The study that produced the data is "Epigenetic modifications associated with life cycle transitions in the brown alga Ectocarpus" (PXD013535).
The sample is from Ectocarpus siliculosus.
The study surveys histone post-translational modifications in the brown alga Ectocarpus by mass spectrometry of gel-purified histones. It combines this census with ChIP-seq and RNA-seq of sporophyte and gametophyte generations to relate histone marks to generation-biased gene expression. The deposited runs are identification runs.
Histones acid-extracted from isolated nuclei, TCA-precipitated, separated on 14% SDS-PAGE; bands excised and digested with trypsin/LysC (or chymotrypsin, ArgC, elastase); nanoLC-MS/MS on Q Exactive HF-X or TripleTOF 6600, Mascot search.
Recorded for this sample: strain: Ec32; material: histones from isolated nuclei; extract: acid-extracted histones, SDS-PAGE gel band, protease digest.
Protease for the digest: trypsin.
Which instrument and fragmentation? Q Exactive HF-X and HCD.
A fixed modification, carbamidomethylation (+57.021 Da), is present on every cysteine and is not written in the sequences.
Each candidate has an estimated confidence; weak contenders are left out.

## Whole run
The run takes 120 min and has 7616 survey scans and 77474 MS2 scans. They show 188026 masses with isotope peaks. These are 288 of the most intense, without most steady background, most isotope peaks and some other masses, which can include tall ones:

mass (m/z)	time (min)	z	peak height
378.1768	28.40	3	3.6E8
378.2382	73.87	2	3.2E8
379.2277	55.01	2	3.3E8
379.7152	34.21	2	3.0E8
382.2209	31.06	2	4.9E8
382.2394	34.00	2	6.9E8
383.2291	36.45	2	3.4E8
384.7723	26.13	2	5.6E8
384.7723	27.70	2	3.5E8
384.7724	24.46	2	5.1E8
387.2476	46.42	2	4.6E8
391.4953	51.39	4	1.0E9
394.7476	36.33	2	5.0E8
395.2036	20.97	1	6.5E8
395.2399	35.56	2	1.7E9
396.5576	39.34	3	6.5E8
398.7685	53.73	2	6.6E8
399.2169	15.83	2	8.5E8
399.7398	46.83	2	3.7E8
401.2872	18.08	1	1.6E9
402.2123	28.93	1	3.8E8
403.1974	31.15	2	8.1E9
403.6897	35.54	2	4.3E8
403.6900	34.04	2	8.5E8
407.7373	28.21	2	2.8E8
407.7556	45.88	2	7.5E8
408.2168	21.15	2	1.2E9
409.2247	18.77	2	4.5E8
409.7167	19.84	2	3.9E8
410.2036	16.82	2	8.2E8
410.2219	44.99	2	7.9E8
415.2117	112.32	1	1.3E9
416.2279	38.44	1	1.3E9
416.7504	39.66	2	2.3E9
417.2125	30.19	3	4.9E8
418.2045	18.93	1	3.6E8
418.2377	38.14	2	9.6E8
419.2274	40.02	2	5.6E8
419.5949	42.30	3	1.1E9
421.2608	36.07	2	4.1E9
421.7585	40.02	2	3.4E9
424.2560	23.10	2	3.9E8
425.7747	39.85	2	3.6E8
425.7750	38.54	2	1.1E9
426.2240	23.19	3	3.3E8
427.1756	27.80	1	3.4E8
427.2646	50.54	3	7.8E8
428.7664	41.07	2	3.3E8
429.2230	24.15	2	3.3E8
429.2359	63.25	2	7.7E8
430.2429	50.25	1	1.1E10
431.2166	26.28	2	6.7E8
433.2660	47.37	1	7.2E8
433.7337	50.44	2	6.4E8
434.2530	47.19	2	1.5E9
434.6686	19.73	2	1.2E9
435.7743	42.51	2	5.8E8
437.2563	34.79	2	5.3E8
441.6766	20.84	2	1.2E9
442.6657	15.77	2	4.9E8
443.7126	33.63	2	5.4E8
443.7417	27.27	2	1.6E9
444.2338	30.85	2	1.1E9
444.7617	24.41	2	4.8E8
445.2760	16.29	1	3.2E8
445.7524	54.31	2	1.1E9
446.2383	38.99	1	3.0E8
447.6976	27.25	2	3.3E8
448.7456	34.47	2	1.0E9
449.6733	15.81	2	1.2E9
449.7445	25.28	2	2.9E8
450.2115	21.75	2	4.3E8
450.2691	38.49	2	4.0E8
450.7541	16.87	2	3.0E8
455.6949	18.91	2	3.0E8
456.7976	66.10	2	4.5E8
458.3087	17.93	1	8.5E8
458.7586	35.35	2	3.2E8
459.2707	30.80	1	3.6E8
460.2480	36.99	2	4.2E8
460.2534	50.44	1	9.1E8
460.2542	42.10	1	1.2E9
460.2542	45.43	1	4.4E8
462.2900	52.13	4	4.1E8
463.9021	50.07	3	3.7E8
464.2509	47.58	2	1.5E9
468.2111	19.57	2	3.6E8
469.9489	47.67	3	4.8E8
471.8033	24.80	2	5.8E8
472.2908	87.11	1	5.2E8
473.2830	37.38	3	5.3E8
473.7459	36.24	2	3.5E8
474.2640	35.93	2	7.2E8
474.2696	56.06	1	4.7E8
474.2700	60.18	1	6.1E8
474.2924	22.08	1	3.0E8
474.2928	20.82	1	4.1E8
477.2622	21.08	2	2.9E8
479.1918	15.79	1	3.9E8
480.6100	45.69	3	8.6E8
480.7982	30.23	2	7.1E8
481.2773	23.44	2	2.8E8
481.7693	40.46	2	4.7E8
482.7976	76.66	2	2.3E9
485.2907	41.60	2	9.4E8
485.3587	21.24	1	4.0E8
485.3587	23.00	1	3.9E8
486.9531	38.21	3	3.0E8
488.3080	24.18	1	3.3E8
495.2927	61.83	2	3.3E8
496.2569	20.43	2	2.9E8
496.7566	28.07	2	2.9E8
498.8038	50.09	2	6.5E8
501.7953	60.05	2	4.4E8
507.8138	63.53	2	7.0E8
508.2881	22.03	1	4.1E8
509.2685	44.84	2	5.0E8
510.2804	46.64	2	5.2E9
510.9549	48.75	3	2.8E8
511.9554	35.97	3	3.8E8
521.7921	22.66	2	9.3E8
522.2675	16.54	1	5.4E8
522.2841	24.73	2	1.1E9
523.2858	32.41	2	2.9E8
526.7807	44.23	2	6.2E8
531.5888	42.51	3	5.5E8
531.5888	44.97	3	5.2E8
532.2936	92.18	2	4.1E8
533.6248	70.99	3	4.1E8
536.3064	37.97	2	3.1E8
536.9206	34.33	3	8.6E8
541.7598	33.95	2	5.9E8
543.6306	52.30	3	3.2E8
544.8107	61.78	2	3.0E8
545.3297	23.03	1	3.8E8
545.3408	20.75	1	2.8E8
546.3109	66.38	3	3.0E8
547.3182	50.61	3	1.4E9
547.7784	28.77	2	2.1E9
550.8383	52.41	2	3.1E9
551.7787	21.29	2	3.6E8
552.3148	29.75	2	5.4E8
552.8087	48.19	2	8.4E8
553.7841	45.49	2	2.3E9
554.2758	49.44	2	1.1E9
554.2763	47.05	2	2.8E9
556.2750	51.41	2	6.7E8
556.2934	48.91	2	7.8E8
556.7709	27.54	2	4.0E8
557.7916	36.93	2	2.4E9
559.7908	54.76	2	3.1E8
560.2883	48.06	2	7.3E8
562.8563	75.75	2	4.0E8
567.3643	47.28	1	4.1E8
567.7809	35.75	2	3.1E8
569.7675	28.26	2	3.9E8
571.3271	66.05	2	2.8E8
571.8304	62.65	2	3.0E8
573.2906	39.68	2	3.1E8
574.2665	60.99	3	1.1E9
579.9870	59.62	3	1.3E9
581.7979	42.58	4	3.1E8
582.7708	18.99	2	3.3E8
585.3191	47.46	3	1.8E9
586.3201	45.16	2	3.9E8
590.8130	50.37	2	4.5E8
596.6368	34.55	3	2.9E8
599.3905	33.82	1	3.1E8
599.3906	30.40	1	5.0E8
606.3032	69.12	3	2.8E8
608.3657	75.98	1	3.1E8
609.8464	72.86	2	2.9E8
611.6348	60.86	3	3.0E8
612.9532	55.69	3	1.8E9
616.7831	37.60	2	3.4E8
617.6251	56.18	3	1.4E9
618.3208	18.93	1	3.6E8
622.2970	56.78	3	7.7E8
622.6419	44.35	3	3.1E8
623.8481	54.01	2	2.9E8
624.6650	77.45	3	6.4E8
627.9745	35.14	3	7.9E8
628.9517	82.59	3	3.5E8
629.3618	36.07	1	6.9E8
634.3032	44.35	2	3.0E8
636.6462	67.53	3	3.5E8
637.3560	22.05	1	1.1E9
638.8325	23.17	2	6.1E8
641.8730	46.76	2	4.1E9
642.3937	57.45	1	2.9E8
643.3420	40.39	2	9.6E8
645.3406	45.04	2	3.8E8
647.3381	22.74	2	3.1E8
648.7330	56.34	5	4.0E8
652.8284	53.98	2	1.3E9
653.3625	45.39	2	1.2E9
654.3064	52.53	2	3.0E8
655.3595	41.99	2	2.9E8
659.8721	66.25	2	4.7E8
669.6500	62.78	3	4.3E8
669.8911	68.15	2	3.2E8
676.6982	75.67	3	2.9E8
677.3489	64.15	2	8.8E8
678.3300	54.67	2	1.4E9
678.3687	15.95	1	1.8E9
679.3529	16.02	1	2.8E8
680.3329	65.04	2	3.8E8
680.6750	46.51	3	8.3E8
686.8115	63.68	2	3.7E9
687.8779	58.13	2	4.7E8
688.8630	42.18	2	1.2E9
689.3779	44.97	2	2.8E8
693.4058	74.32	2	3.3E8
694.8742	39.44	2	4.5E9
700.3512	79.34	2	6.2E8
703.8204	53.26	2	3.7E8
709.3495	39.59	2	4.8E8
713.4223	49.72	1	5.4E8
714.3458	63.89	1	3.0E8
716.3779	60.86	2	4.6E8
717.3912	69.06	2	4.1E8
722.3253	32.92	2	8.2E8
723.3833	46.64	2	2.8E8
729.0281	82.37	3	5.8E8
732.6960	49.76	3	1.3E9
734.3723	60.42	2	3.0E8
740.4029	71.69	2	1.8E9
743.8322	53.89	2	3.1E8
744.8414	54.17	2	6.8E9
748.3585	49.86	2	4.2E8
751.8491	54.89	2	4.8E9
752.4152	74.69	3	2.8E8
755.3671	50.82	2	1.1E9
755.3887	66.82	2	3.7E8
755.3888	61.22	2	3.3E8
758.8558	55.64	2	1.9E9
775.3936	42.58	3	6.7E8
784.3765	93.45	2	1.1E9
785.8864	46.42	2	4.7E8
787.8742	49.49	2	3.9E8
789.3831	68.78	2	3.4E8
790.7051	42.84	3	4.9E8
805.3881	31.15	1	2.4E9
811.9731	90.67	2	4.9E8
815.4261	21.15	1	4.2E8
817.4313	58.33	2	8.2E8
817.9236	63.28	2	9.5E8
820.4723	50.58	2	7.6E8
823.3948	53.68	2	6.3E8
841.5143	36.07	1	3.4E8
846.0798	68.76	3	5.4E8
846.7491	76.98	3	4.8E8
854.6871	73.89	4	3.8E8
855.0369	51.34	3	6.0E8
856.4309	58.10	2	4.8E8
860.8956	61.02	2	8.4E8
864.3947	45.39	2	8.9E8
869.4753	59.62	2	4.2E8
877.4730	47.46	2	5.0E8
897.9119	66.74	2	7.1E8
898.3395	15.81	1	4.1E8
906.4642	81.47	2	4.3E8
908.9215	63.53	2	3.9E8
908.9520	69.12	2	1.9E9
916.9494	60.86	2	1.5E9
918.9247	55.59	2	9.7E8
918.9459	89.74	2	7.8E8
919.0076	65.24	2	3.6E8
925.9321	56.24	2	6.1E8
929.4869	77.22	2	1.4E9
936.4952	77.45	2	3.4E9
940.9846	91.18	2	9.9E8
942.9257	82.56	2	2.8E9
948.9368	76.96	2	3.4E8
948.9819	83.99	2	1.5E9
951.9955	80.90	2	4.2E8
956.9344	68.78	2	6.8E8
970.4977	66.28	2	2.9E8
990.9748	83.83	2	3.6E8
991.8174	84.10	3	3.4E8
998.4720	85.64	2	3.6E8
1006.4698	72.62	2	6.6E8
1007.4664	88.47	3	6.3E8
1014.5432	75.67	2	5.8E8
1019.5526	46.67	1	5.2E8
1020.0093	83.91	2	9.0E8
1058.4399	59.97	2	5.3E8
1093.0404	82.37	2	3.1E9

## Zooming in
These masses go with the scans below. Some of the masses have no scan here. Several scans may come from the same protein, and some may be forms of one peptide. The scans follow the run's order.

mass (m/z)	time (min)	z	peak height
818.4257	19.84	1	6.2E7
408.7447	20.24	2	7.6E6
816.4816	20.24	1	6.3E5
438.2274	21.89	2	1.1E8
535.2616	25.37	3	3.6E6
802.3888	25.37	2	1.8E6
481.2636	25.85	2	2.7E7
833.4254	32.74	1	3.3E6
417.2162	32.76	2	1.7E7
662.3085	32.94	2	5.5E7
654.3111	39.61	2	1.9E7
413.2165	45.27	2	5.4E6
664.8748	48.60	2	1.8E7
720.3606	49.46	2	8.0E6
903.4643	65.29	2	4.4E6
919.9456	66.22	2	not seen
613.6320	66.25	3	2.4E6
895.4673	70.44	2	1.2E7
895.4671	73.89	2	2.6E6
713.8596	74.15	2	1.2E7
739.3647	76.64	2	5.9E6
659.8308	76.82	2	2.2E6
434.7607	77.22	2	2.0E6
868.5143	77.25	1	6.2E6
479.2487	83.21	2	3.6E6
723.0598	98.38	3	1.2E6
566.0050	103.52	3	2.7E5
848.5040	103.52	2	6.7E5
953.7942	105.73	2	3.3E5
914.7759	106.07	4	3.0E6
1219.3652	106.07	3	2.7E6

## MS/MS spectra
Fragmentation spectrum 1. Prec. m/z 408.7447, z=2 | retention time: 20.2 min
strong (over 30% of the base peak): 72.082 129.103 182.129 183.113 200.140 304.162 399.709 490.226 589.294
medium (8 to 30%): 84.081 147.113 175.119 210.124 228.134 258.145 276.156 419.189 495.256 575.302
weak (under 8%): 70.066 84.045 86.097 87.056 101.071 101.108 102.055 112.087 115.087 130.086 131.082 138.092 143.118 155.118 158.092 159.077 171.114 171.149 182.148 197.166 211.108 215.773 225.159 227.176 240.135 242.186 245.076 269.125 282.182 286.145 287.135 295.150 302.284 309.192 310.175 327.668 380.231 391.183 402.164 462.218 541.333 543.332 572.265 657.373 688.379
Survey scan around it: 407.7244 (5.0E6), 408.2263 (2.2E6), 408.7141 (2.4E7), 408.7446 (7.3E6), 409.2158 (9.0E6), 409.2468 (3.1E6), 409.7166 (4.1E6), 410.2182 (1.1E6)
Ranking: {"KLIADEK": 0.90}
Source protein: Uncharacterized protein (Esi_0082_0080, D8LTE0)
Marked peaks: E-H2O immonium (84.045) | K-NH3 immonium (84.081) | L/I immonium (86.097) | a1 (101.108) | E immonium (102.055) | y1-H2O (129.103) | y1-NH3 (130.086) | y1 (147.113) | b2-NH3 (225.159) | b2 (242.186) | y2-H2O (258.145) | y2 (276.156) | y3 (391.183) | y4 (462.218) | b5 (541.333) | y5 (575.302) | y6 (688.379)

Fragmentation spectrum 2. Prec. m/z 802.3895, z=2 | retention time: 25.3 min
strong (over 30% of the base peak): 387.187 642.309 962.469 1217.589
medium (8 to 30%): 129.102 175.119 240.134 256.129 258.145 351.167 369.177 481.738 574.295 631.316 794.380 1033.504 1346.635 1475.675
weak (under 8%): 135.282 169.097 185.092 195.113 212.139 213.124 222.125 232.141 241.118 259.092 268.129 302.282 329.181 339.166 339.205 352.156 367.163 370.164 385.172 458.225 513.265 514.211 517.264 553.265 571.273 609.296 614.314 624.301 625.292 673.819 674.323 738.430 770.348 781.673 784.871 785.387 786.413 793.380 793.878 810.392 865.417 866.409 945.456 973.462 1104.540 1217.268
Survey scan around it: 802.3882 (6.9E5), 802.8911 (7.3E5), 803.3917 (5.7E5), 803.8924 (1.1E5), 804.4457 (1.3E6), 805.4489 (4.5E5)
Ranking: {"KEEP(ox)AAPAYGGPTSGR": 0.90}
Source protein: Uncharacterized protein (Esi_0082_0080, D8LTE0)
Marked peaks: int. AP (169.097) | y1 (175.119) | int. P(ox)A (185.092) | y2 (232.141) | b2-H2O (240.134) | b2-NH3 (241.118) | int. P(ox)AA (256.129) | b2 (258.145) | int. EE (259.092) | b3-H2O (369.177) | b3-NH3 (370.164) | int. EP(ox)AA (385.172) | b3 (387.187) | y10++ (481.738) | b5-H2O (553.265) | b5 (571.273) | y6 (574.295) | y13++ (609.296) | a6 (614.314) | b6-H2O (624.301) | y7 (631.316) | b6 (642.309) | y14++ (673.819) | y14++ isotope (674.323) | precursor-H2O++ (793.380) | precursor-NH3++ (793.878) | y8 (794.380) | b8 (810.392) | y9 (865.417) | y10 (962.469) | b9 (973.462) | y11 (1033.504) | y12 (1104.540) | y13 (1217.589) | y14 (1346.635) | y15 (1475.675)

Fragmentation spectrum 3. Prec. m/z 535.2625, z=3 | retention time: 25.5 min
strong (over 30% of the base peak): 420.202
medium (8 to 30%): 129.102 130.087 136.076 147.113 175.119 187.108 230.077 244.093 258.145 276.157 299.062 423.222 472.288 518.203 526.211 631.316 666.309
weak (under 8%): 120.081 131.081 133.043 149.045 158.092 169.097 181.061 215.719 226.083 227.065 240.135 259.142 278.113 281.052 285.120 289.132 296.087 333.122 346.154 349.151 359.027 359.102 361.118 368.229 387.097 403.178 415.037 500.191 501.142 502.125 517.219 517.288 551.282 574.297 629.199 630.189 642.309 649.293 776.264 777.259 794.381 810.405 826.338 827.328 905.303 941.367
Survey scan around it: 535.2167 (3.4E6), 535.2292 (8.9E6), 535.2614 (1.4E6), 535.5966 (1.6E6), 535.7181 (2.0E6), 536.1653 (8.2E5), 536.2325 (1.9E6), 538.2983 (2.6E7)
Ranking: {"KEEP(ox)AAPAYGGPTSGR": 0.35}
Source protein: Uncharacterized protein (Esi_0082_0080, D8LTE0), if the peptide is right
Marked peaks: Y immonium (136.076) | y1-NH3 (158.092) | y1 (175.119) | b2-H2O (240.135) | b2 (258.145) | y5++ (259.142) | y6 (574.297) | y7 (631.316) | b6 (642.309) | y8 (794.381) | b8 (810.405)

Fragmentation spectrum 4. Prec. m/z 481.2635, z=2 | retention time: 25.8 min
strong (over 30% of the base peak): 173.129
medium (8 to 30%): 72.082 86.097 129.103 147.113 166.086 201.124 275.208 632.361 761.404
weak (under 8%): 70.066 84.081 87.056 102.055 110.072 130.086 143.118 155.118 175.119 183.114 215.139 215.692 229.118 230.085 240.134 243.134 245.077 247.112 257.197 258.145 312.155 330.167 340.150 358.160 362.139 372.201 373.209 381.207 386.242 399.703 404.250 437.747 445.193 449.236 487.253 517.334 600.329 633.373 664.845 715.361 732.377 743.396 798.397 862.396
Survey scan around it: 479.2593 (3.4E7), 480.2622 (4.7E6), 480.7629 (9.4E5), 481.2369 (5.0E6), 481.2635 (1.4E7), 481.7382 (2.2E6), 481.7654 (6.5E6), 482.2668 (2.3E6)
Ranking: {"SLEDIEKK": 0.99}
Source protein: Uncharacterized protein (Esi_0082_0080, D8LTE0)
Marked peaks: K-NH3 immonium (84.081) | L/I immonium (86.097) | E immonium (102.055) | y1-H2O (129.103) | y1-NH3 (130.086) | y1 (147.113) | a2 (173.129) | b2-H2O (183.114) | b2 (201.124) | int. LE-CO (215.139) | int. DI (229.118) | int. EK-H2O (240.134) | int. LE (243.134) | int. ED (245.077) | y2-H2O (257.197) | int. EK (258.145) | y2 (275.208) | b3-H2O (312.155) | b3 (330.167) | int. LED-H2O (340.150) | int. LED (358.160) | y6-H2O++ (372.201) | y6++ (381.207) | y3-H2O (386.242) | y3 (404.250) | y7++ (437.747) | b4 (445.193) | y4 (517.334) | y5 (632.361) | y6-H2O (743.396) | y6 (761.404)

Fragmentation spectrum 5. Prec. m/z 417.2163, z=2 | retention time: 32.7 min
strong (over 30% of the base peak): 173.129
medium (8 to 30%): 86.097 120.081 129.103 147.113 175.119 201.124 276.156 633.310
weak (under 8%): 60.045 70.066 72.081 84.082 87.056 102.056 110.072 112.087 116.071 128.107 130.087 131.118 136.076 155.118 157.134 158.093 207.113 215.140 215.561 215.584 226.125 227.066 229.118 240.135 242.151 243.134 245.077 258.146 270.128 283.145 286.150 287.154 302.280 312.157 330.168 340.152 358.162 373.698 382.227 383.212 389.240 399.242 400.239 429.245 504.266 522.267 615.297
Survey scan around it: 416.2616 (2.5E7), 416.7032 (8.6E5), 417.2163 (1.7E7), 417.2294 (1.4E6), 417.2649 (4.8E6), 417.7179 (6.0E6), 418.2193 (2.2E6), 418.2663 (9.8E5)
Relative to scan 4, this peptide measures about 128.09 Da lighter. Shared peaks include scan 4's b2, b3 and y1. Shifted by that mass, divided by the ion's charge: that scan's y3 to 276.156 (y2 here), y4 to 389.240 (y3 here), y5 to 504.266 (y4 here), y6 to 633.310 (y5 here), y7++ to 373.698 (y6++ here).
Ranking: {"SLEDIEK": 0.98}
Source protein: Uncharacterized protein (Esi_0082_0080, D8LTE0)
Marked peaks: a1 (60.045) | K-NH3 immonium (84.082) | L/I immonium (86.097) | E immonium (102.056) | y1-H2O (129.103) | y1-NH3 (130.087) | y1 (147.113) | a2 (173.129) | b2 (201.124) | int. LE-CO (215.140) | int. ED-H2O (227.066) | int. DI (229.118) | int. LE (243.134) | int. ED (245.077) | y2-H2O (258.146) | y2 (276.156) | b3-H2O (312.157) | b3 (330.168) | int. LED-H2O (340.152) | int. LED (358.162) | y6++ (373.698) | y3 (389.240) | y4 (504.266) | y5-H2O (615.297) | y5 (633.310)

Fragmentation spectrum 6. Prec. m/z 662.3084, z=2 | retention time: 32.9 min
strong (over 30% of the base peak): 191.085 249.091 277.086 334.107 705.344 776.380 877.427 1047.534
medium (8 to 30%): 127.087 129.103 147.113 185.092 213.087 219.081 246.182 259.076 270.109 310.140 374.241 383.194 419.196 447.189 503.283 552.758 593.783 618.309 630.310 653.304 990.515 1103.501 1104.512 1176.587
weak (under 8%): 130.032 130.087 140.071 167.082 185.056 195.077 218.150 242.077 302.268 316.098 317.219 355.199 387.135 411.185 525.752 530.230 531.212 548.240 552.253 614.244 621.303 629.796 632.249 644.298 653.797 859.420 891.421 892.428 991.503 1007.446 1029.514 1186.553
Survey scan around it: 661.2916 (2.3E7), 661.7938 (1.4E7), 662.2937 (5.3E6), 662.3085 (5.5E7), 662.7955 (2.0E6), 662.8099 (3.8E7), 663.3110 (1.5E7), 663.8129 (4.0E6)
Ranking: {"M(ox)EGLTASDEGAVK": 0.99}
Source protein: Uncharacterized protein (Esi_0082_0080, D8LTE0)
Marked peaks: y1-H2O (129.103) | y1-NH3 (130.087) | y1 (147.113) | b2-CH4SO (213.087) | y2 (246.182) | a2 (249.091) | b2-H2O (259.076) | b3-CH4SO (270.109) | b2 (277.086) | b3-H2O (316.098) | y3 (317.219) | b3 (334.107) | y4 (374.241) | b4-CH4SO (383.194) | a4 (419.196) | b4 (447.189) | y5 (503.283) | b5-H2O (530.230) | b5 (548.240) | y6 (618.309) | precursor-CH4SO++ (630.310) | precursor-H2O++ (653.304) | precursor-NH3++ (653.797) | y7 (705.344) | y8 (776.380) | y9-H2O (859.420) | y9 (877.427) | y10 (990.515) | y11-H2O (1029.514) | y11 (1047.534) | y12 (1176.587)

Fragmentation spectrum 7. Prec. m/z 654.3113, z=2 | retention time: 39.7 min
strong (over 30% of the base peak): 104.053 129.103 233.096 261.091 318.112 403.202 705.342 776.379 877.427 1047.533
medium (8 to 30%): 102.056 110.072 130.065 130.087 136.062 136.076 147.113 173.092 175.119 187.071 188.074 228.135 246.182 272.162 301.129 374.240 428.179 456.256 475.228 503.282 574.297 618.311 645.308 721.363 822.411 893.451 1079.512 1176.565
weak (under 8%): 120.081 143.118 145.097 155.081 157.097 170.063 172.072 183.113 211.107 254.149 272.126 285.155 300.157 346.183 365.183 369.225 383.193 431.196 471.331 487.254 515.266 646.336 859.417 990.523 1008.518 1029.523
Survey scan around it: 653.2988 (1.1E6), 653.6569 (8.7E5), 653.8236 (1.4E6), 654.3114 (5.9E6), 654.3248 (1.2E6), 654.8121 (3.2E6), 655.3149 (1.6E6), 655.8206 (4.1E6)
Relative to scan 6, the neutral mass is about 15.99 Da lighter. Recurring here: scan 6's y4, y5, y6, y7, y8, y9, y11 and y12. Moved by the same mass: that scan's b2 to 261.091, b3 to 318.112, b4 to 431.196.
Ranking: {"MEGLTASDEGAVK": 0.99}
Source protein: Uncharacterized protein (Esi_0082_0080, D8LTE0)
Marked peaks: E immonium (102.056) | M immonium (104.053) | y1-H2O (129.103) | y1-NH3 (130.087) | int. TA-CO (145.097) | y1 (147.113) | int. TA-H2O (155.081) | int. TA (173.092) | int. EG (187.071) | a2 (233.096) | y2 (246.182) | int. GLT-H2O (254.149) | b2 (261.091) | int. GLT (272.162) | int. EGL (300.157) | b3 (318.112) | y4 (374.240) | a4 (403.202) | b4 (431.196) | y5 (503.282) | y11-H2O++ (515.266) | y6 (618.311) | precursor-H2O++ (645.308) | y7 (705.342) | y8 (776.379) | y9-H2O (859.417) | y9 (877.427) | y11-H2O (1029.523) | y11 (1047.533) | y12 (1176.565)
Probable second peptide in the scan: INGEATFVENGR [z=2] - y1 (175.119) | b2 (228.135) | b3 (285.155) | y3 (346.183) | y4 (475.228) | y5 (574.297) | y6 (721.363) | y7 (822.411) | y8 (893.451) | y10 (1079.512)

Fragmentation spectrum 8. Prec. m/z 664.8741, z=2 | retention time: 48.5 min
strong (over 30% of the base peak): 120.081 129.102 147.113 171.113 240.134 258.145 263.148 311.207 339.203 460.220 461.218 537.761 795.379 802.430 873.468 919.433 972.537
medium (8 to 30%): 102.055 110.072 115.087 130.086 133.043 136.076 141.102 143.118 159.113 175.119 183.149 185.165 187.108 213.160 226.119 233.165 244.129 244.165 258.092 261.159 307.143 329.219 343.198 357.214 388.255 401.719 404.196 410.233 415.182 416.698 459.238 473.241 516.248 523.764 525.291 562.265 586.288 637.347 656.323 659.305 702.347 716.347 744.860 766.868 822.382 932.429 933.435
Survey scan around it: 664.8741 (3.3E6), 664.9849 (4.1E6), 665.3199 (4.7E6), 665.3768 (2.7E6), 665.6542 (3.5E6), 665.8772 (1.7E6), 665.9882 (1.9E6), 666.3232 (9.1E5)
Ranking: {"LGSVVAPTTDLQK": 0.99}
Source protein: Aminotransferase class I/classII large domain-containing protein (Esi_0027_0091, D7FUE4)
Marked peaks: y1-H2O (129.102) | y1-NH3 (130.086) | a2 (143.118) | y1 (147.113) | b2 (171.113) | int. GSV-H2O (226.119) | b3-H2O (240.134) | int. GSV (244.129) | b3 (258.145) | a4 (329.219) | b4-H2O (339.203) | int. GSVV (343.198) | b4 (357.214) | y3 (388.255) | y7++ (401.719) | int. PTTD (415.182) | int. PTTDLQ (656.323) | y7 (802.430) | y8 (873.468) | y9 (972.537)

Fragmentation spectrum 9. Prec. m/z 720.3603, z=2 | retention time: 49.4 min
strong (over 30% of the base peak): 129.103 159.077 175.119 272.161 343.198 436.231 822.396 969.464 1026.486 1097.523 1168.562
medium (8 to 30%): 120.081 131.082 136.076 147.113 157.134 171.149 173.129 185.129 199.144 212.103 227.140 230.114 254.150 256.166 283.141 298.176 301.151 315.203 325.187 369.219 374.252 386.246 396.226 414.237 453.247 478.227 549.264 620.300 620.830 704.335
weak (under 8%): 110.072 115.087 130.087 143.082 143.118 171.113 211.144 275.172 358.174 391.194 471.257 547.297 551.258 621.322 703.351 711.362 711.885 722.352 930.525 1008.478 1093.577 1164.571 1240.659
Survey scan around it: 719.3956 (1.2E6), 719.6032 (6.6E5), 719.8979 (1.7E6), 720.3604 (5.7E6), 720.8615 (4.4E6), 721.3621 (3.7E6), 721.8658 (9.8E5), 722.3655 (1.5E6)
Ranking: {"SALAAGFTTAASTDR": 0.99}
Source protein: Aminotransferase class I/classII large domain-containing protein (Esi_0027_0091, D7FUE4)
Marked peaks: int. AA-CO (115.087) | F immonium (120.081) | a2 (131.082) | int. AA (143.082) | int. AL-CO (157.134) | b2 (159.077) | y1 (175.119) | int. AL (185.129) | int. AAS-H2O (212.103) | int. AAS (230.114) | b3-H2O (254.150) | int. ALA (256.166) | b3 (272.161) | a4 (315.203) | b4-H2O (325.187) | b4 (343.198) | y3 (391.194) | b5-H2O (396.226) | b5 (414.237) | b6-H2O (453.247) | b6 (471.257) | y4 (478.227) | y5 (549.264) | y6 (620.300) | precursor-H2O++ (711.362) | y8 (822.396) | y9 (969.464) | y10-H2O (1008.478) | y10 (1026.486) | y11 (1097.523) | y12 (1168.562)

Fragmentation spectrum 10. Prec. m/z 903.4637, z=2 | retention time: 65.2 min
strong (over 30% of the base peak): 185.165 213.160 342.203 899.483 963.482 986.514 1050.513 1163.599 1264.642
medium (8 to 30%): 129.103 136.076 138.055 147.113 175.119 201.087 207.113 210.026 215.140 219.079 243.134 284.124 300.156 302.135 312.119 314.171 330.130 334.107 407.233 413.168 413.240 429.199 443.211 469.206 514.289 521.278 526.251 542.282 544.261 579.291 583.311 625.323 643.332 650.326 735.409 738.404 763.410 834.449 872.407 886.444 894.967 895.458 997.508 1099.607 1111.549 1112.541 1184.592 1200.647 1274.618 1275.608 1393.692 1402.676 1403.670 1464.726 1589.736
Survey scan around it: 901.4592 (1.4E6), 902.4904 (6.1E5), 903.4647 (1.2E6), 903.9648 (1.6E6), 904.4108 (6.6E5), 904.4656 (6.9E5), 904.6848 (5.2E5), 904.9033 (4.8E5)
Ranking: {"VLEAETLSP(ox)DTLNM(ox)LK": 0.75}
Source protein: Uncharacterized protein (Esi_0082_0080, D8LTE0), if the peptide is right
Marked peaks: y1-H2O (129.103) | y1 (147.113) | a2 (185.165) | int. EA (201.087) | b2 (213.160) | int. TL (215.140) | int. LE (243.134) | int. AET-H2O (284.124) | int. AET (302.135) | int. EAE-H2O (312.119) | int. LEA (314.171) | int. EAE (330.130) | b3 (342.203) | y3 (407.233) | b4 (413.240) | int. LSP(ox)D (429.199) | int. LEAE (443.211) | a5 (514.289) | y4 (521.278) | b5 (542.282) | b6-H2O (625.323) | b6 (643.332) | y6 (735.409) | b7-H2O (738.404) | y8-CH4SO (899.483) | y8 (963.482) | y9-CH4SO (986.514) | y9 (1050.513) | y10-CH4SO (1099.607) | y10 (1163.599) | y11-CH4SO (1200.647) | y11 (1264.642) | y12 (1393.692) | y13 (1464.726)

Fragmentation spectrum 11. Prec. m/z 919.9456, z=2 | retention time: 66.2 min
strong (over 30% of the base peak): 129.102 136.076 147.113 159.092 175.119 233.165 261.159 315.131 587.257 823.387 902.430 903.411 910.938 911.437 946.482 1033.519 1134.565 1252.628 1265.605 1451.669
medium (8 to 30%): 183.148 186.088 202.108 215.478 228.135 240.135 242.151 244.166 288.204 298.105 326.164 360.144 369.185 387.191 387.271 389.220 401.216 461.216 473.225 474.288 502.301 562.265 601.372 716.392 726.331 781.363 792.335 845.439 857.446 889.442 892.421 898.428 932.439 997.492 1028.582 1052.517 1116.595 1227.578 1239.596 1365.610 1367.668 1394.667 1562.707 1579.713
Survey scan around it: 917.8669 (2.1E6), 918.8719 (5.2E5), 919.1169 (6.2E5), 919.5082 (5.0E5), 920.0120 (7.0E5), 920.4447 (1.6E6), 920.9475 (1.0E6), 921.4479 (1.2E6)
Ranking: {"WREDSLYSQAEWLR": 0.99}
Source protein: Aminotransferase class I/classII large domain-containing protein (Esi_0027_0091, D7FUE4)
Marked peaks: Y immonium (136.076) | W immonium (159.092) | y1 (175.119) | y2 (288.204) | b2-NH3 (326.164) | y3 (474.288) | b4 (587.257) | y7 (889.442) | precursor-H2O++ (910.938) | precursor-NH3++ (911.437) | b7-H2O (932.439) | y8 (1052.517) | y10 (1252.628) | b11 (1365.610) | y11 (1367.668)

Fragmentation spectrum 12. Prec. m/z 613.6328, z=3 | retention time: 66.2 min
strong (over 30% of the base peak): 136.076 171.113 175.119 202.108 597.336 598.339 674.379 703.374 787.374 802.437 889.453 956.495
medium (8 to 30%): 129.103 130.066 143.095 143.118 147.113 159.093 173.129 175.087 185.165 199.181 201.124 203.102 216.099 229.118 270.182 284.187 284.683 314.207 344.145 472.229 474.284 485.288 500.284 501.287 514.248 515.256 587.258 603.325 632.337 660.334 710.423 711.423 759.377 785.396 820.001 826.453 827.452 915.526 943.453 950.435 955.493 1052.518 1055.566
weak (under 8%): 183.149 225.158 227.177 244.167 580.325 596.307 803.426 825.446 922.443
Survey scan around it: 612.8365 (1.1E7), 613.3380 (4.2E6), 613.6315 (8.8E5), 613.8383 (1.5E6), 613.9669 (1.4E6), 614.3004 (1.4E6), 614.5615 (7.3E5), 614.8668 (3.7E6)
Same neutral mass as scan 11, at another charge and at about the same time. Shared peaks include that scan's b4, y1, y3, y7 and y8.
Ranking: {"WREDSLYSQAEWLR": 0.99}
Source protein: Aminotransferase class I/classII large domain-containing protein (Esi_0027_0091, D7FUE4)
Marked peaks: Y immonium (136.076) | W immonium (159.093) | y1 (175.119) | b3 (472.229) | y3 (474.284) | b4 (587.258) | y4 (603.325) | a6 (759.377) | y6-NH3 (785.396) | b6 (787.374) | y7 (889.453) | a7 (922.443) | b7 (950.435) | y8 (1052.518)
Probable second peptide in the scan: GLVEDIPPLDR [z=2] - b2 (171.113) | b3 (270.182) | y4 (500.284) | b5 (514.248) | y5 (597.336) | y6 (710.423) | y7 (825.446)

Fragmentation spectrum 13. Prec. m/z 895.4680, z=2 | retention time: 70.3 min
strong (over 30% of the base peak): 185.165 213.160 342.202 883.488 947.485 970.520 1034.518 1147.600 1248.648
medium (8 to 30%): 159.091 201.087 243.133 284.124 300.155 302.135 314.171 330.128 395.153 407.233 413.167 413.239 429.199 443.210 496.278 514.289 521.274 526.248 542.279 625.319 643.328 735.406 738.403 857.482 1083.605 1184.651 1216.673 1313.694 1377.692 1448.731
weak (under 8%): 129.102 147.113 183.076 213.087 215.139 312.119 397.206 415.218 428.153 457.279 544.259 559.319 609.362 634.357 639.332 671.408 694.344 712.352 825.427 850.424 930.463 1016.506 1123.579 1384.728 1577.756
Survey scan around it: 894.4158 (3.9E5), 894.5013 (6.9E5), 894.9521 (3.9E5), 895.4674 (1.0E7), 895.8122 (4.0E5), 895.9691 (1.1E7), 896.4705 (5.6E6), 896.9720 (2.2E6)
Ranking: {"VLEAETLSPDTLNM(ox)LK": 0.99}
Source protein: Uncharacterized protein (Esi_0082_0080, D8LTE0)
Marked peaks: y1-H2O (129.102) | y1 (147.113) | int. EA-H2O (183.076) | a2 (185.165) | int. EA (201.087) | int. PD (213.087) | b2 (213.160) | int. TL (215.139) | int. LE (243.133) | int. AET-H2O (284.124) | int. AET (302.135) | int. EAE-H2O (312.119) | int. LEA (314.171) | int. EAE (330.128) | b3 (342.202) | y3 (407.233) | b4 (413.239) | int. AETL (415.218) | int. LEAE (443.210) | y4-CH4SO (457.279) | a5 (514.289) | y4 (521.274) | b5 (542.279) | b6-H2O (625.319) | y5 (634.357) | b6 (643.328) | y6-CH4SO (671.408) | y6 (735.406) | b7-H2O (738.403) | b8-H2O (825.427) | y8-CH4SO (883.488) | y8-NH3 (930.463) | y8 (947.485) | y9-CH4SO (970.520) | y9-H2O (1016.506) | y9 (1034.518) | y10-CH4SO (1083.605) | y10 (1147.600) | y11-CH4SO (1184.651) | y11 (1248.648) | y12-CH4SO (1313.694) | y12 (1377.692) | y13-CH4SO (1384.728) | y13 (1448.731) | y14 (1577.756)

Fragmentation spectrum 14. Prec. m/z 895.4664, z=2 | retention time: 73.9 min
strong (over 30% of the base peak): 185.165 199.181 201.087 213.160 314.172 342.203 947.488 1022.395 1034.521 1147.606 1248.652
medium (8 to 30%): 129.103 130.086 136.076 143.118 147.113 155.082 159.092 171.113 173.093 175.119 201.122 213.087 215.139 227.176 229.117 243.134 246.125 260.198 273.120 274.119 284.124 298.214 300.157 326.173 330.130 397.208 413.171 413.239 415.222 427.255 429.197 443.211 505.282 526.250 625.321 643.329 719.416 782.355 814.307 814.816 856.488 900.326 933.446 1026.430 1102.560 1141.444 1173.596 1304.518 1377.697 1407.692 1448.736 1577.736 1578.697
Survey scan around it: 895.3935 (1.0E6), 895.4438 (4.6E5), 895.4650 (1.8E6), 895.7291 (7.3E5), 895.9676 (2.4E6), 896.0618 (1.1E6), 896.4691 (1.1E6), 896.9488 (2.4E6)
The same precursor as scan 13, but 4 min later. Shared peaks include scan 13's b6, y1, y8, y9, y10, y11, y12 and y13.
Ranking: {"VLEAETLSPDTLNM(ox)LK": 0.90, "VLEAETLSP(ox)DTLNMLK": 0.10}
Source protein: Uncharacterized protein (Esi_0082_0080, D8LTE0)
Marked peaks, assuming the first: y1-H2O (129.103) | y1-NH3 (130.086) | y1 (147.113) | int. EA-CO (173.093) | a2 (185.165) | int. EA (201.087) | int. LS (201.122) | int. PD (213.087) | b2 (213.160) | int. TL (215.139) | int. LE (243.134) | y2 (260.198) | int. LEA (314.172) | int. EAE (330.130) | b3 (342.203) | b4 (413.239) | int. AETL (415.222) | b6-H2O (625.321) | b6 (643.329) | y8 (947.488) | y9 (1034.521) | y10 (1147.606) | y11 (1248.652) | y12 (1377.697) | y13 (1448.736)

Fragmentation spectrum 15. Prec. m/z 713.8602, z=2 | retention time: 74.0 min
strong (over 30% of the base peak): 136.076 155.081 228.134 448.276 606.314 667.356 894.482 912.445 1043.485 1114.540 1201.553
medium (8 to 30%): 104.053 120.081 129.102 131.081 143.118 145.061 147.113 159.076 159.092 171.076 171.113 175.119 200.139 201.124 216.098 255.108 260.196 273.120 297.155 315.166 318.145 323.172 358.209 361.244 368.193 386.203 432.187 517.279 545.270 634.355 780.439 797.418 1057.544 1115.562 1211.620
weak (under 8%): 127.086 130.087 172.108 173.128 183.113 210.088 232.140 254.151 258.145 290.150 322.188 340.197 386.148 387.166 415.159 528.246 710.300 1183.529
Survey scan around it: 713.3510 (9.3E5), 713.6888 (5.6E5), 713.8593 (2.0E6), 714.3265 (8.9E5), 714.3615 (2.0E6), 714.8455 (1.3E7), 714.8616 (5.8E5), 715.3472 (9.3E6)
Ranking: {"SGAPGYNLPTFFR": 0.99}
Source protein: Aminotransferase class I/classII large domain-containing protein (Esi_0027_0091, D7FUE4)
Marked peaks: F immonium (120.081) | Y immonium (136.076) | b2 (145.061) | y1 (175.119) | b3 (216.098) | int. PGY (318.145) | y2 (322.188) | int. PGYN (432.187) | int. PGYNL (545.270) | y10++ (606.314) | y5 (667.356) | y6 (780.439) | y7 (894.482) | y8 (1057.544) | y10 (1211.620)
Probable second peptide in the scan: GGISAMDYWSTLK [z=2] - y1 (147.113) | b3 (228.134) | y2 (260.196) | b4 (315.166) | y3 (361.244) | b5 (386.203) | y4 (448.276) | y5 (634.355) | y6 (797.418) | y7 (912.445) | y8 (1043.485) | y10 (1201.553)

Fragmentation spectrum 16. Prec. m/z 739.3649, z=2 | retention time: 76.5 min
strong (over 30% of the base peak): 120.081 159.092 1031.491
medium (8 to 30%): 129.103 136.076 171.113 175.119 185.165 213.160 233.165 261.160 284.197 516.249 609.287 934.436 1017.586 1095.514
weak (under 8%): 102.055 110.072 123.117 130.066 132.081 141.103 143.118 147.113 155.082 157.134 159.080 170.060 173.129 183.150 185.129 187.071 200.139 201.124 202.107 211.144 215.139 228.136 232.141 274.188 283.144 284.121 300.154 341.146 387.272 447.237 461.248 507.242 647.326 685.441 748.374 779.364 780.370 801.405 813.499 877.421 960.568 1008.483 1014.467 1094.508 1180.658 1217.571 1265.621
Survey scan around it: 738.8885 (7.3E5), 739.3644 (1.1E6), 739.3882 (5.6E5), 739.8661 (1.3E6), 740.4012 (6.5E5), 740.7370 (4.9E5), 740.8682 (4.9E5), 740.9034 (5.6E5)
Ranking: {"FLWPGETWTQGR": 0.99}
Source protein: Aminotransferase class I/classII large domain-containing protein (Esi_0027_0091, D7FUE4)
Marked peaks: E immonium (102.055) | F immonium (120.081) | int. PG (155.082) | W immonium (159.092) | y1 (175.119) | int. GE (187.071) | y2 (232.141) | a2 (233.165) | b2 (261.160) | b3 (447.237) | y4 (461.248) | y9-H2O++ (507.242) | y9++ (516.249) | y10++ (609.287) | y5 (647.326) | y6 (748.374) | y7 (877.421) | y8 (934.436) | y9-NH3 (1014.467) | y9 (1031.491) | y10 (1217.571)

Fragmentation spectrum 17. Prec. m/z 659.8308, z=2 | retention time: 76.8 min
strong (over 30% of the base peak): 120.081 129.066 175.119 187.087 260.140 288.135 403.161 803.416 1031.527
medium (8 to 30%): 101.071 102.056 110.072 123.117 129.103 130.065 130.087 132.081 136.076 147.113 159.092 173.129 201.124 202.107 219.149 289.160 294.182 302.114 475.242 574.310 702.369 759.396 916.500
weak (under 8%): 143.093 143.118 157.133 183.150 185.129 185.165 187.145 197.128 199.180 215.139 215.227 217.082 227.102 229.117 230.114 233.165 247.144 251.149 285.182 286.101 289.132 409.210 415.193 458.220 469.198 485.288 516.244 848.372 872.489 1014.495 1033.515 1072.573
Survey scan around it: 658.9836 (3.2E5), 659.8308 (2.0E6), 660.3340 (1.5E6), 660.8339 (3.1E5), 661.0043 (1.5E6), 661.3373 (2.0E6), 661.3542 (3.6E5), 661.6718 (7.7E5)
Ranking: {"TWDLTQVWNR": 0.99}
Source protein: Aminotransferase class I/classII large domain-containing protein (Esi_0027_0091, D7FUE4)
Marked peaks: Q immonium (101.071) | W immonium (159.092) | y1 (175.119) | int. LT-CO (187.145) | int. LT-H2O (197.128) | int. DL-CO (201.124) | int. LT (215.139) | int. DL (229.117) | int. TQ (230.114) | a2 (260.140) | b2 (288.135) | y2 (289.160) | int. WD (302.114) | b3 (403.161) | y3 (475.242) | b4 (516.244) | y4 (574.310) | y5 (702.369) | y6 (803.416) | y7 (916.500) | y8-NH3 (1014.495) | y8 (1031.527)

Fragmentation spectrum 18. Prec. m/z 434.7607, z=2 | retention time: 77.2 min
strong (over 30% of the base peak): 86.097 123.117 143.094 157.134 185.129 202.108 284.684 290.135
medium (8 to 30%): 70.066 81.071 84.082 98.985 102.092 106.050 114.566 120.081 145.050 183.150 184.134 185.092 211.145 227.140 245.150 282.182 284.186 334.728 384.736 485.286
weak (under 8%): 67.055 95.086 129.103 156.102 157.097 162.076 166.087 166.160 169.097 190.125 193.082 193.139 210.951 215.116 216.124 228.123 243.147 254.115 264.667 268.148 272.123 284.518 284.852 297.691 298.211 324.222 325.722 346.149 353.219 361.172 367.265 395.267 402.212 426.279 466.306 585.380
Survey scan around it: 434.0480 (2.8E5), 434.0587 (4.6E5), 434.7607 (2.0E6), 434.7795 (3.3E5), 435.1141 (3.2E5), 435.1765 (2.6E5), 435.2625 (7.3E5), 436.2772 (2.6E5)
Ranking: {"ALLPLAPSS": 0.99}
Source protein: Aminotransferase class I/classII large domain-containing protein (Esi_0027_0091, D7FUE4)
Marked peaks: P immonium (70.066) | L/I immonium (86.097) | y1 (106.050) | a2 (157.134) | b2 (185.129) | y2 (193.082) | y3-H2O (272.123) | int. PLA (282.182) | y3 (290.135) | b3 (298.211) | y4 (361.172) | b4 (395.267)

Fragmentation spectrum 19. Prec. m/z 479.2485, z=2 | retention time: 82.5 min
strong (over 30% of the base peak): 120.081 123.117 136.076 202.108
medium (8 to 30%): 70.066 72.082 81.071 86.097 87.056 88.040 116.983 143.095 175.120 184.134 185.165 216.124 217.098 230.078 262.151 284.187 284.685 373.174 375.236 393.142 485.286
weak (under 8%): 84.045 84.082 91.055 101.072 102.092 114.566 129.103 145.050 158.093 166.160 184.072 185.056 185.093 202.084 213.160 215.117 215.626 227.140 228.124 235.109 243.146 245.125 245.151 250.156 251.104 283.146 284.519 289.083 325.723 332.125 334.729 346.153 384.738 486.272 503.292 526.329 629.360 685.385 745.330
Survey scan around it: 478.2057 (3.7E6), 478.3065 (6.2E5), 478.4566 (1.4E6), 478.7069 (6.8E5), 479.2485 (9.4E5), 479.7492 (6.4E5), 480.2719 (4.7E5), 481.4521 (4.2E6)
Ranking: unknown

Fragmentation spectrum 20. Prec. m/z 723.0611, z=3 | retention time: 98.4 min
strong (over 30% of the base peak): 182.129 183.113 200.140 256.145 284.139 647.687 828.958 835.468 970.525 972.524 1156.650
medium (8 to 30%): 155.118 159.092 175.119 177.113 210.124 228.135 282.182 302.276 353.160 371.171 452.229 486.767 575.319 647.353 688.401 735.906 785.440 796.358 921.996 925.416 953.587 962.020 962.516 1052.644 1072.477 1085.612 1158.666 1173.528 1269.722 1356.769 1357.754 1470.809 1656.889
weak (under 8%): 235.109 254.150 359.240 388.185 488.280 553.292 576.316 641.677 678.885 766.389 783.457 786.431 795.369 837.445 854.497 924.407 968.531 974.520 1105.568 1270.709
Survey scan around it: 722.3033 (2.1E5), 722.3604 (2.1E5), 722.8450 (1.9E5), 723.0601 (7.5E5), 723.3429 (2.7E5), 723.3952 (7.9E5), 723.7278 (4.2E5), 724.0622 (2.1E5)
Ranking: {"QVPWSVNSIALHFLSEAIR": 0.99}
Source protein: Aminotransferase class I/classII large domain-containing protein (Esi_0027_0091, D7FUE4)
Marked peaks: W immonium (159.092) | y1 (175.119) | a2 (200.140) | b2-H2O (210.124) | b2 (228.135) | int. PW-CO (256.145) | int. PW (284.139) | int. PWS-H2O (353.160) | y3 (359.240) | int. PWS (371.171) | int. SVNS (388.185) | y8++ (486.767) | y4 (488.280) | y5 (575.319) | y17+++ (647.353) | y17+++ isotope (647.687) | y12++ (678.885) | y6 (688.401) | y13++ (735.906) | y14++ (785.440) | y15++ (828.958) | y7 (835.468) | y16++ (921.996) | y17-NH3++ (962.020) | y17-NH3++ isotope (962.516) | y17++ (970.525) | y8 (972.524) | y9 (1085.612) | y10 (1156.650) | y11 (1269.722) | y12 (1356.769) | y13 (1470.809)

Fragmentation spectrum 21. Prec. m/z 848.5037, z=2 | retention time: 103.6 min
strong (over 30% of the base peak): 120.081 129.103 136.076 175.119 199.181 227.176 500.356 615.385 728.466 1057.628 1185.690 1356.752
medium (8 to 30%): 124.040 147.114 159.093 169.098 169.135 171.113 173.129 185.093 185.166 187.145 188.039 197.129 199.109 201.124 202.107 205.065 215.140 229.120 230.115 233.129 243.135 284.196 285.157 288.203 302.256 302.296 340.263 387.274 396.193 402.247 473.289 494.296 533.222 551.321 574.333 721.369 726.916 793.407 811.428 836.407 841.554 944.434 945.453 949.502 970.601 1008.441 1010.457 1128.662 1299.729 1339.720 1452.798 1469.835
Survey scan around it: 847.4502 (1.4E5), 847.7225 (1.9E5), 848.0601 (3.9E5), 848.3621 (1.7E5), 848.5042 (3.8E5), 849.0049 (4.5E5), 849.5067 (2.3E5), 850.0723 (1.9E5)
Ranking: {"LLLGNGASELIDLVIR": 0.99}
Source protein: Aminotransferase class I/classII large domain-containing protein (Esi_0027_0091, D7FUE4)
Marked peaks: int. LG (171.113) | y1 (175.119) | a2 (199.181) | int. ID-CO (201.124) | int. EL-CO (215.140) | b2 (227.176) | int. ID (229.120) | int. EL (243.135) | int. LLG (284.196) | int. LGN (285.157) | y2 (288.203) | b3 (340.263) | y3 (387.274) | b5-NH3 (494.296) | y4 (500.356) | b6-NH3 (551.321) | y5 (615.385) | y14-NH3++ (726.916) | y6 (728.466) | y7 (841.554) | y8 (970.601) | y9 (1057.628) | y10 (1128.662) | y11 (1185.690) | y12 (1299.729) | y13-NH3 (1339.720) | y13 (1356.752) | y14-NH3 (1452.798) | y14 (1469.835)
Probable second peptide in the scan: GM(ox)PTSLWVSTTQDLGDDM(ox)TANLR [z=3] - b2 (205.065) | y3 (402.247) | y5 (574.333) | y6 (721.369) | y9 (1008.441)

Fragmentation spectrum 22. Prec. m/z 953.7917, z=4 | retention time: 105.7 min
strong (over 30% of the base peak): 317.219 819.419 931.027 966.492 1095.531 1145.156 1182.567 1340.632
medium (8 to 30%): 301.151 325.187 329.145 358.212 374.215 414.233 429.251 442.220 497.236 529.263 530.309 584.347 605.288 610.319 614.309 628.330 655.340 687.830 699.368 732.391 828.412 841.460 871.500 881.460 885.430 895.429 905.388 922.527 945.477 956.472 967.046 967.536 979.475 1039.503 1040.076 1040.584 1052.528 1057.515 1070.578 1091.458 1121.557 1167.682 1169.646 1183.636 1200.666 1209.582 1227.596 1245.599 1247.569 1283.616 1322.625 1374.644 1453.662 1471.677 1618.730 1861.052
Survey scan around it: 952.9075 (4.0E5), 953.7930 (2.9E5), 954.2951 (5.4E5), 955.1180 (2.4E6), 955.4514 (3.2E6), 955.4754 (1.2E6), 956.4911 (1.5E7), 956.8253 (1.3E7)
Ranking: {"ALSAVAAVCLGGLLVQPLFAPPDLASLPAKPTPTVQTK": 0.60}
Source protein: Uncharacterized protein (Esi_0082_0080, D8LTE0), if the peptide is right
Marked peaks: b4-H2O (325.187) | y3-H2O (358.212) | int. PLFA (429.251) | b7 (584.347) | y8 (871.500) | y18-NH3++ (922.527) | y18++ (931.027) | y20++ (1040.076) | y20++ isotope (1040.584) | b12 (1070.578) | y22++ (1145.156) | y11 (1167.682) | b13 (1183.636) | y23-NH3++ (1200.666) | y18 (1861.052)

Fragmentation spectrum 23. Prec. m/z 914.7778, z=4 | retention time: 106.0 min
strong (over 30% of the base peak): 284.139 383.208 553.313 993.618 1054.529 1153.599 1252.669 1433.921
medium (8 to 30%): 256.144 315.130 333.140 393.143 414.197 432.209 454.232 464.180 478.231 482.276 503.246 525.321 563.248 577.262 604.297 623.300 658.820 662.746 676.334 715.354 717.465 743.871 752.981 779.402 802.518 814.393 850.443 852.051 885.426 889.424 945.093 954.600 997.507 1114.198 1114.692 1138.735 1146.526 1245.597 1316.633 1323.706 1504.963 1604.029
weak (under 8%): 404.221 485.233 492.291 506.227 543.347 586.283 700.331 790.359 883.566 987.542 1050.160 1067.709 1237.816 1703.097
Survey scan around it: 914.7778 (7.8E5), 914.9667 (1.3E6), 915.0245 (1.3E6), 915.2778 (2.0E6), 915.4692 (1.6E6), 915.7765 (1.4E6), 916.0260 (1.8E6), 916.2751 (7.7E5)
Ranking: {"SSSAVATGEVAEGVALGALPWVVAPVVALAALRPVISK": 0.99}
Source protein: Uncharacterized protein (Esi_0082_0080, D8LTE0)
Marked peaks: int. PW-CO (256.144) | int. PW (284.139) | b4-H2O (315.130) | b4 (333.140) | int. PWV (383.208) | b5-H2O (414.197) | b5 (432.209) | int. PWVV (482.276) | b6-H2O (485.233) | b6 (503.246) | y5 (543.347) | int. PWVVA (553.313) | b7-H2O (586.283) | b7 (604.297) | y19+++ (662.746) | y14++ (717.465) | y15++ (752.981) | b9 (790.359) | y16++ (802.518) | y17++ (852.051) | y8 (883.566) | b10 (889.424) | y18++ (945.093) | y9 (954.600) | y19++ (993.618) | y20++ (1050.160) | y22++ (1114.198) | y22++ isotope (1114.692) | y11 (1138.735) | b13 (1146.526) | b14 (1245.597) | b15 (1316.633) | y14 (1433.921) | y15 (1504.963) | y16 (1604.029) | y17 (1703.097)

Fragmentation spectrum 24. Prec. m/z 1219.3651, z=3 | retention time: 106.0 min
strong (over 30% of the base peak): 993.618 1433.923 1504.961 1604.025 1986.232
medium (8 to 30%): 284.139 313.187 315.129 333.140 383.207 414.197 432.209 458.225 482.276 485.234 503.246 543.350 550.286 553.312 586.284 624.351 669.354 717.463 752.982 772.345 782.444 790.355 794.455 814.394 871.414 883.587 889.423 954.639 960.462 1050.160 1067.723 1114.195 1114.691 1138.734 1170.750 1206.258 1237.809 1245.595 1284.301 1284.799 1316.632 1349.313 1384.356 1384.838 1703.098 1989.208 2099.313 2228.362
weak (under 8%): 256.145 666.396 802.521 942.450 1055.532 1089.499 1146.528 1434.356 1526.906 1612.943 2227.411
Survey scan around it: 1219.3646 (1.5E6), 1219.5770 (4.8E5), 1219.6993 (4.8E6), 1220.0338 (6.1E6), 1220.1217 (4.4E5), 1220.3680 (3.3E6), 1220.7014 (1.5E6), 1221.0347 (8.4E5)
The same neutral mass as scan 23, in a different charge state and at about the same time. Recurring here: that scan's y15, y15++, y16, y16++, y17, y19++, y20++ and y22++.
Ranking: {"SSSAVATGEVAEGVALGALPWVVAPVVALAALRPVISK": 0.99}
Source protein: Uncharacterized protein (Esi_0082_0080, D8LTE0)
Marked peaks: int. PW-CO (256.145) | int. PW (284.139) | int. ALGA (313.187) | b4-H2O (315.129) | b4 (333.140) | int. PWV (383.207) | b5-H2O (414.197) | b5 (432.209) | int. PWVV (482.276) | b6-H2O (485.234) | b6 (503.246) | y5 (543.350) | int. PWVVA (553.312) | b7-H2O (586.284) | y14++ (717.463) | y15++ (752.982) | b9-H2O (772.345) | b9 (790.355) | y16++ (802.521) | b10-H2O (871.414) | b10 (889.423) | b11-H2O (942.450) | b11 (960.462) | y19++ (993.618) | y20++ (1050.160) | b12 (1089.499) | y22++ (1114.195) | y22++ isotope (1114.691) | y11 (1138.734) | b13 (1146.528) | y24++ (1206.258) | y12 (1237.809) | b14 (1245.595) | y26++ (1284.301) | y26++ isotope (1284.799) | b15 (1316.632) | y14 (1433.923) | y15 (1504.961) | y31++ (1526.906) | y16 (1604.025) | y33++ (1612.943) | y17 (1703.098) | y19 (1986.232) | y20 (2099.313)

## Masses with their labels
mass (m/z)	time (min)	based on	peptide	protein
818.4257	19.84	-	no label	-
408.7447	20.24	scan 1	KLIADEK	Uncharacterized protein (D8LTE0)
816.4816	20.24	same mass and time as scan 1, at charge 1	KLIADEK	Uncharacterized protein (D8LTE0)
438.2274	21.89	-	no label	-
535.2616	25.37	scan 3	KEEP(ox)AAPAYGGPTSGR (only a guess)	Uncharacterized protein (D8LTE0), if the peptide is right
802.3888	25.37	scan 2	KEEP(ox)AAPAYGGPTSGR	Uncharacterized protein (D8LTE0)
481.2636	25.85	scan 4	SLEDIEKK	Uncharacterized protein (D8LTE0)
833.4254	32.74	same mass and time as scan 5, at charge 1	SLEDIEK	Uncharacterized protein (D8LTE0)
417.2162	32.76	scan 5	SLEDIEK	Uncharacterized protein (D8LTE0)
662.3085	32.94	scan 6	M(ox)EGLTASDEGAVK	Uncharacterized protein (D8LTE0)
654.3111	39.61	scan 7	MEGLTASDEGAVK	Uncharacterized protein (D8LTE0)
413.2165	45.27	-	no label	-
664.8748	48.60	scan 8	LGSVVAPTTDLQK	Aminotransferase class I/classII large domain-containing protein (D7FUE4)
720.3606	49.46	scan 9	SALAAGFTTAASTDR	Aminotransferase class I/classII large domain-containing protein (D7FUE4)
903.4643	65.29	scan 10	VLEAETLSP(ox)DTLNM(ox)LK (uncertain)	Uncharacterized protein (D8LTE0), if the peptide is right
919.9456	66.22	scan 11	WREDSLYSQAEWLR	Aminotransferase class I/classII large domain-containing protein (D7FUE4)
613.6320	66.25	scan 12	WREDSLYSQAEWLR	Aminotransferase class I/classII large domain-containing protein (D7FUE4)
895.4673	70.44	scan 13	VLEAETLSPDTLNM(ox)LK	Uncharacterized protein (D8LTE0)
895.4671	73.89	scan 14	VLEAETLSPDTLNM(ox)LK (site uncertain)	Uncharacterized protein (D8LTE0)
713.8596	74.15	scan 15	SGAPGYNLPTFFR	Aminotransferase class I/classII large domain-containing protein (D7FUE4)
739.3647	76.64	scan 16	FLWPGETWTQGR	Aminotransferase class I/classII large domain-containing protein (D7FUE4)
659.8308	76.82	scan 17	TWDLTQVWNR	Aminotransferase class I/classII large domain-containing protein (D7FUE4)
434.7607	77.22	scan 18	ALLPLAPSS	Aminotransferase class I/classII large domain-containing protein (D7FUE4)
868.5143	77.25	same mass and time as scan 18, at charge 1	ALLPLAPSS	Aminotransferase class I/classII large domain-containing protein (D7FUE4)
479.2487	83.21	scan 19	no label	-
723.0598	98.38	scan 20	QVPWSVNSIALHFLSEAIR	Aminotransferase class I/classII large domain-containing protein (D7FUE4)
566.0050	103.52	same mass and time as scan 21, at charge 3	LLLGNGASELIDLVIR	Aminotransferase class I/classII large domain-containing protein (D7FUE4)
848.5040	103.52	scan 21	LLLGNGASELIDLVIR	Aminotransferase class I/classII large domain-containing protein (D7FUE4)
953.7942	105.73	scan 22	ALSAVAAVCLGGLLVQPLFAPPDLASLPAKPTPTVQTK (uncertain)	Uncharacterized protein (D8LTE0), if the peptide is right
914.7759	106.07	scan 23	SSSAVATGEVAEGVALGALPWVVAPVVALAALRPVISK	Uncharacterized protein (D8LTE0)
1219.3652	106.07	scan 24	SSSAVATGEVAEGVALGALPWVVAPVVALAALRPVISK	Uncharacterized protein (D8LTE0)

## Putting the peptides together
- Scans 1, 2, 4, 5, 6, 7, 13, 14, 23 and 24: 7 peptides of Uncharacterized protein (Esi_0082_0080, D8LTE0). These scans cover residues 58-71, 130-167, 196-208 and 339-370 of its 375 residues. Scans 3, 10 and 22 may belong here too.
- Scans 8, 9, 11, 12, 15, 16, 17, 18, 20 and 21: 9 peptides of Aminotransferase class I/classII large domain-containing protein (Esi_0027_0091, D7FUE4). These scans cover residues 92-103, 106-121, 143-157, 208-221, 248-260, 266-284, 292-301, 351-363 and 378-386 of its 386 residues.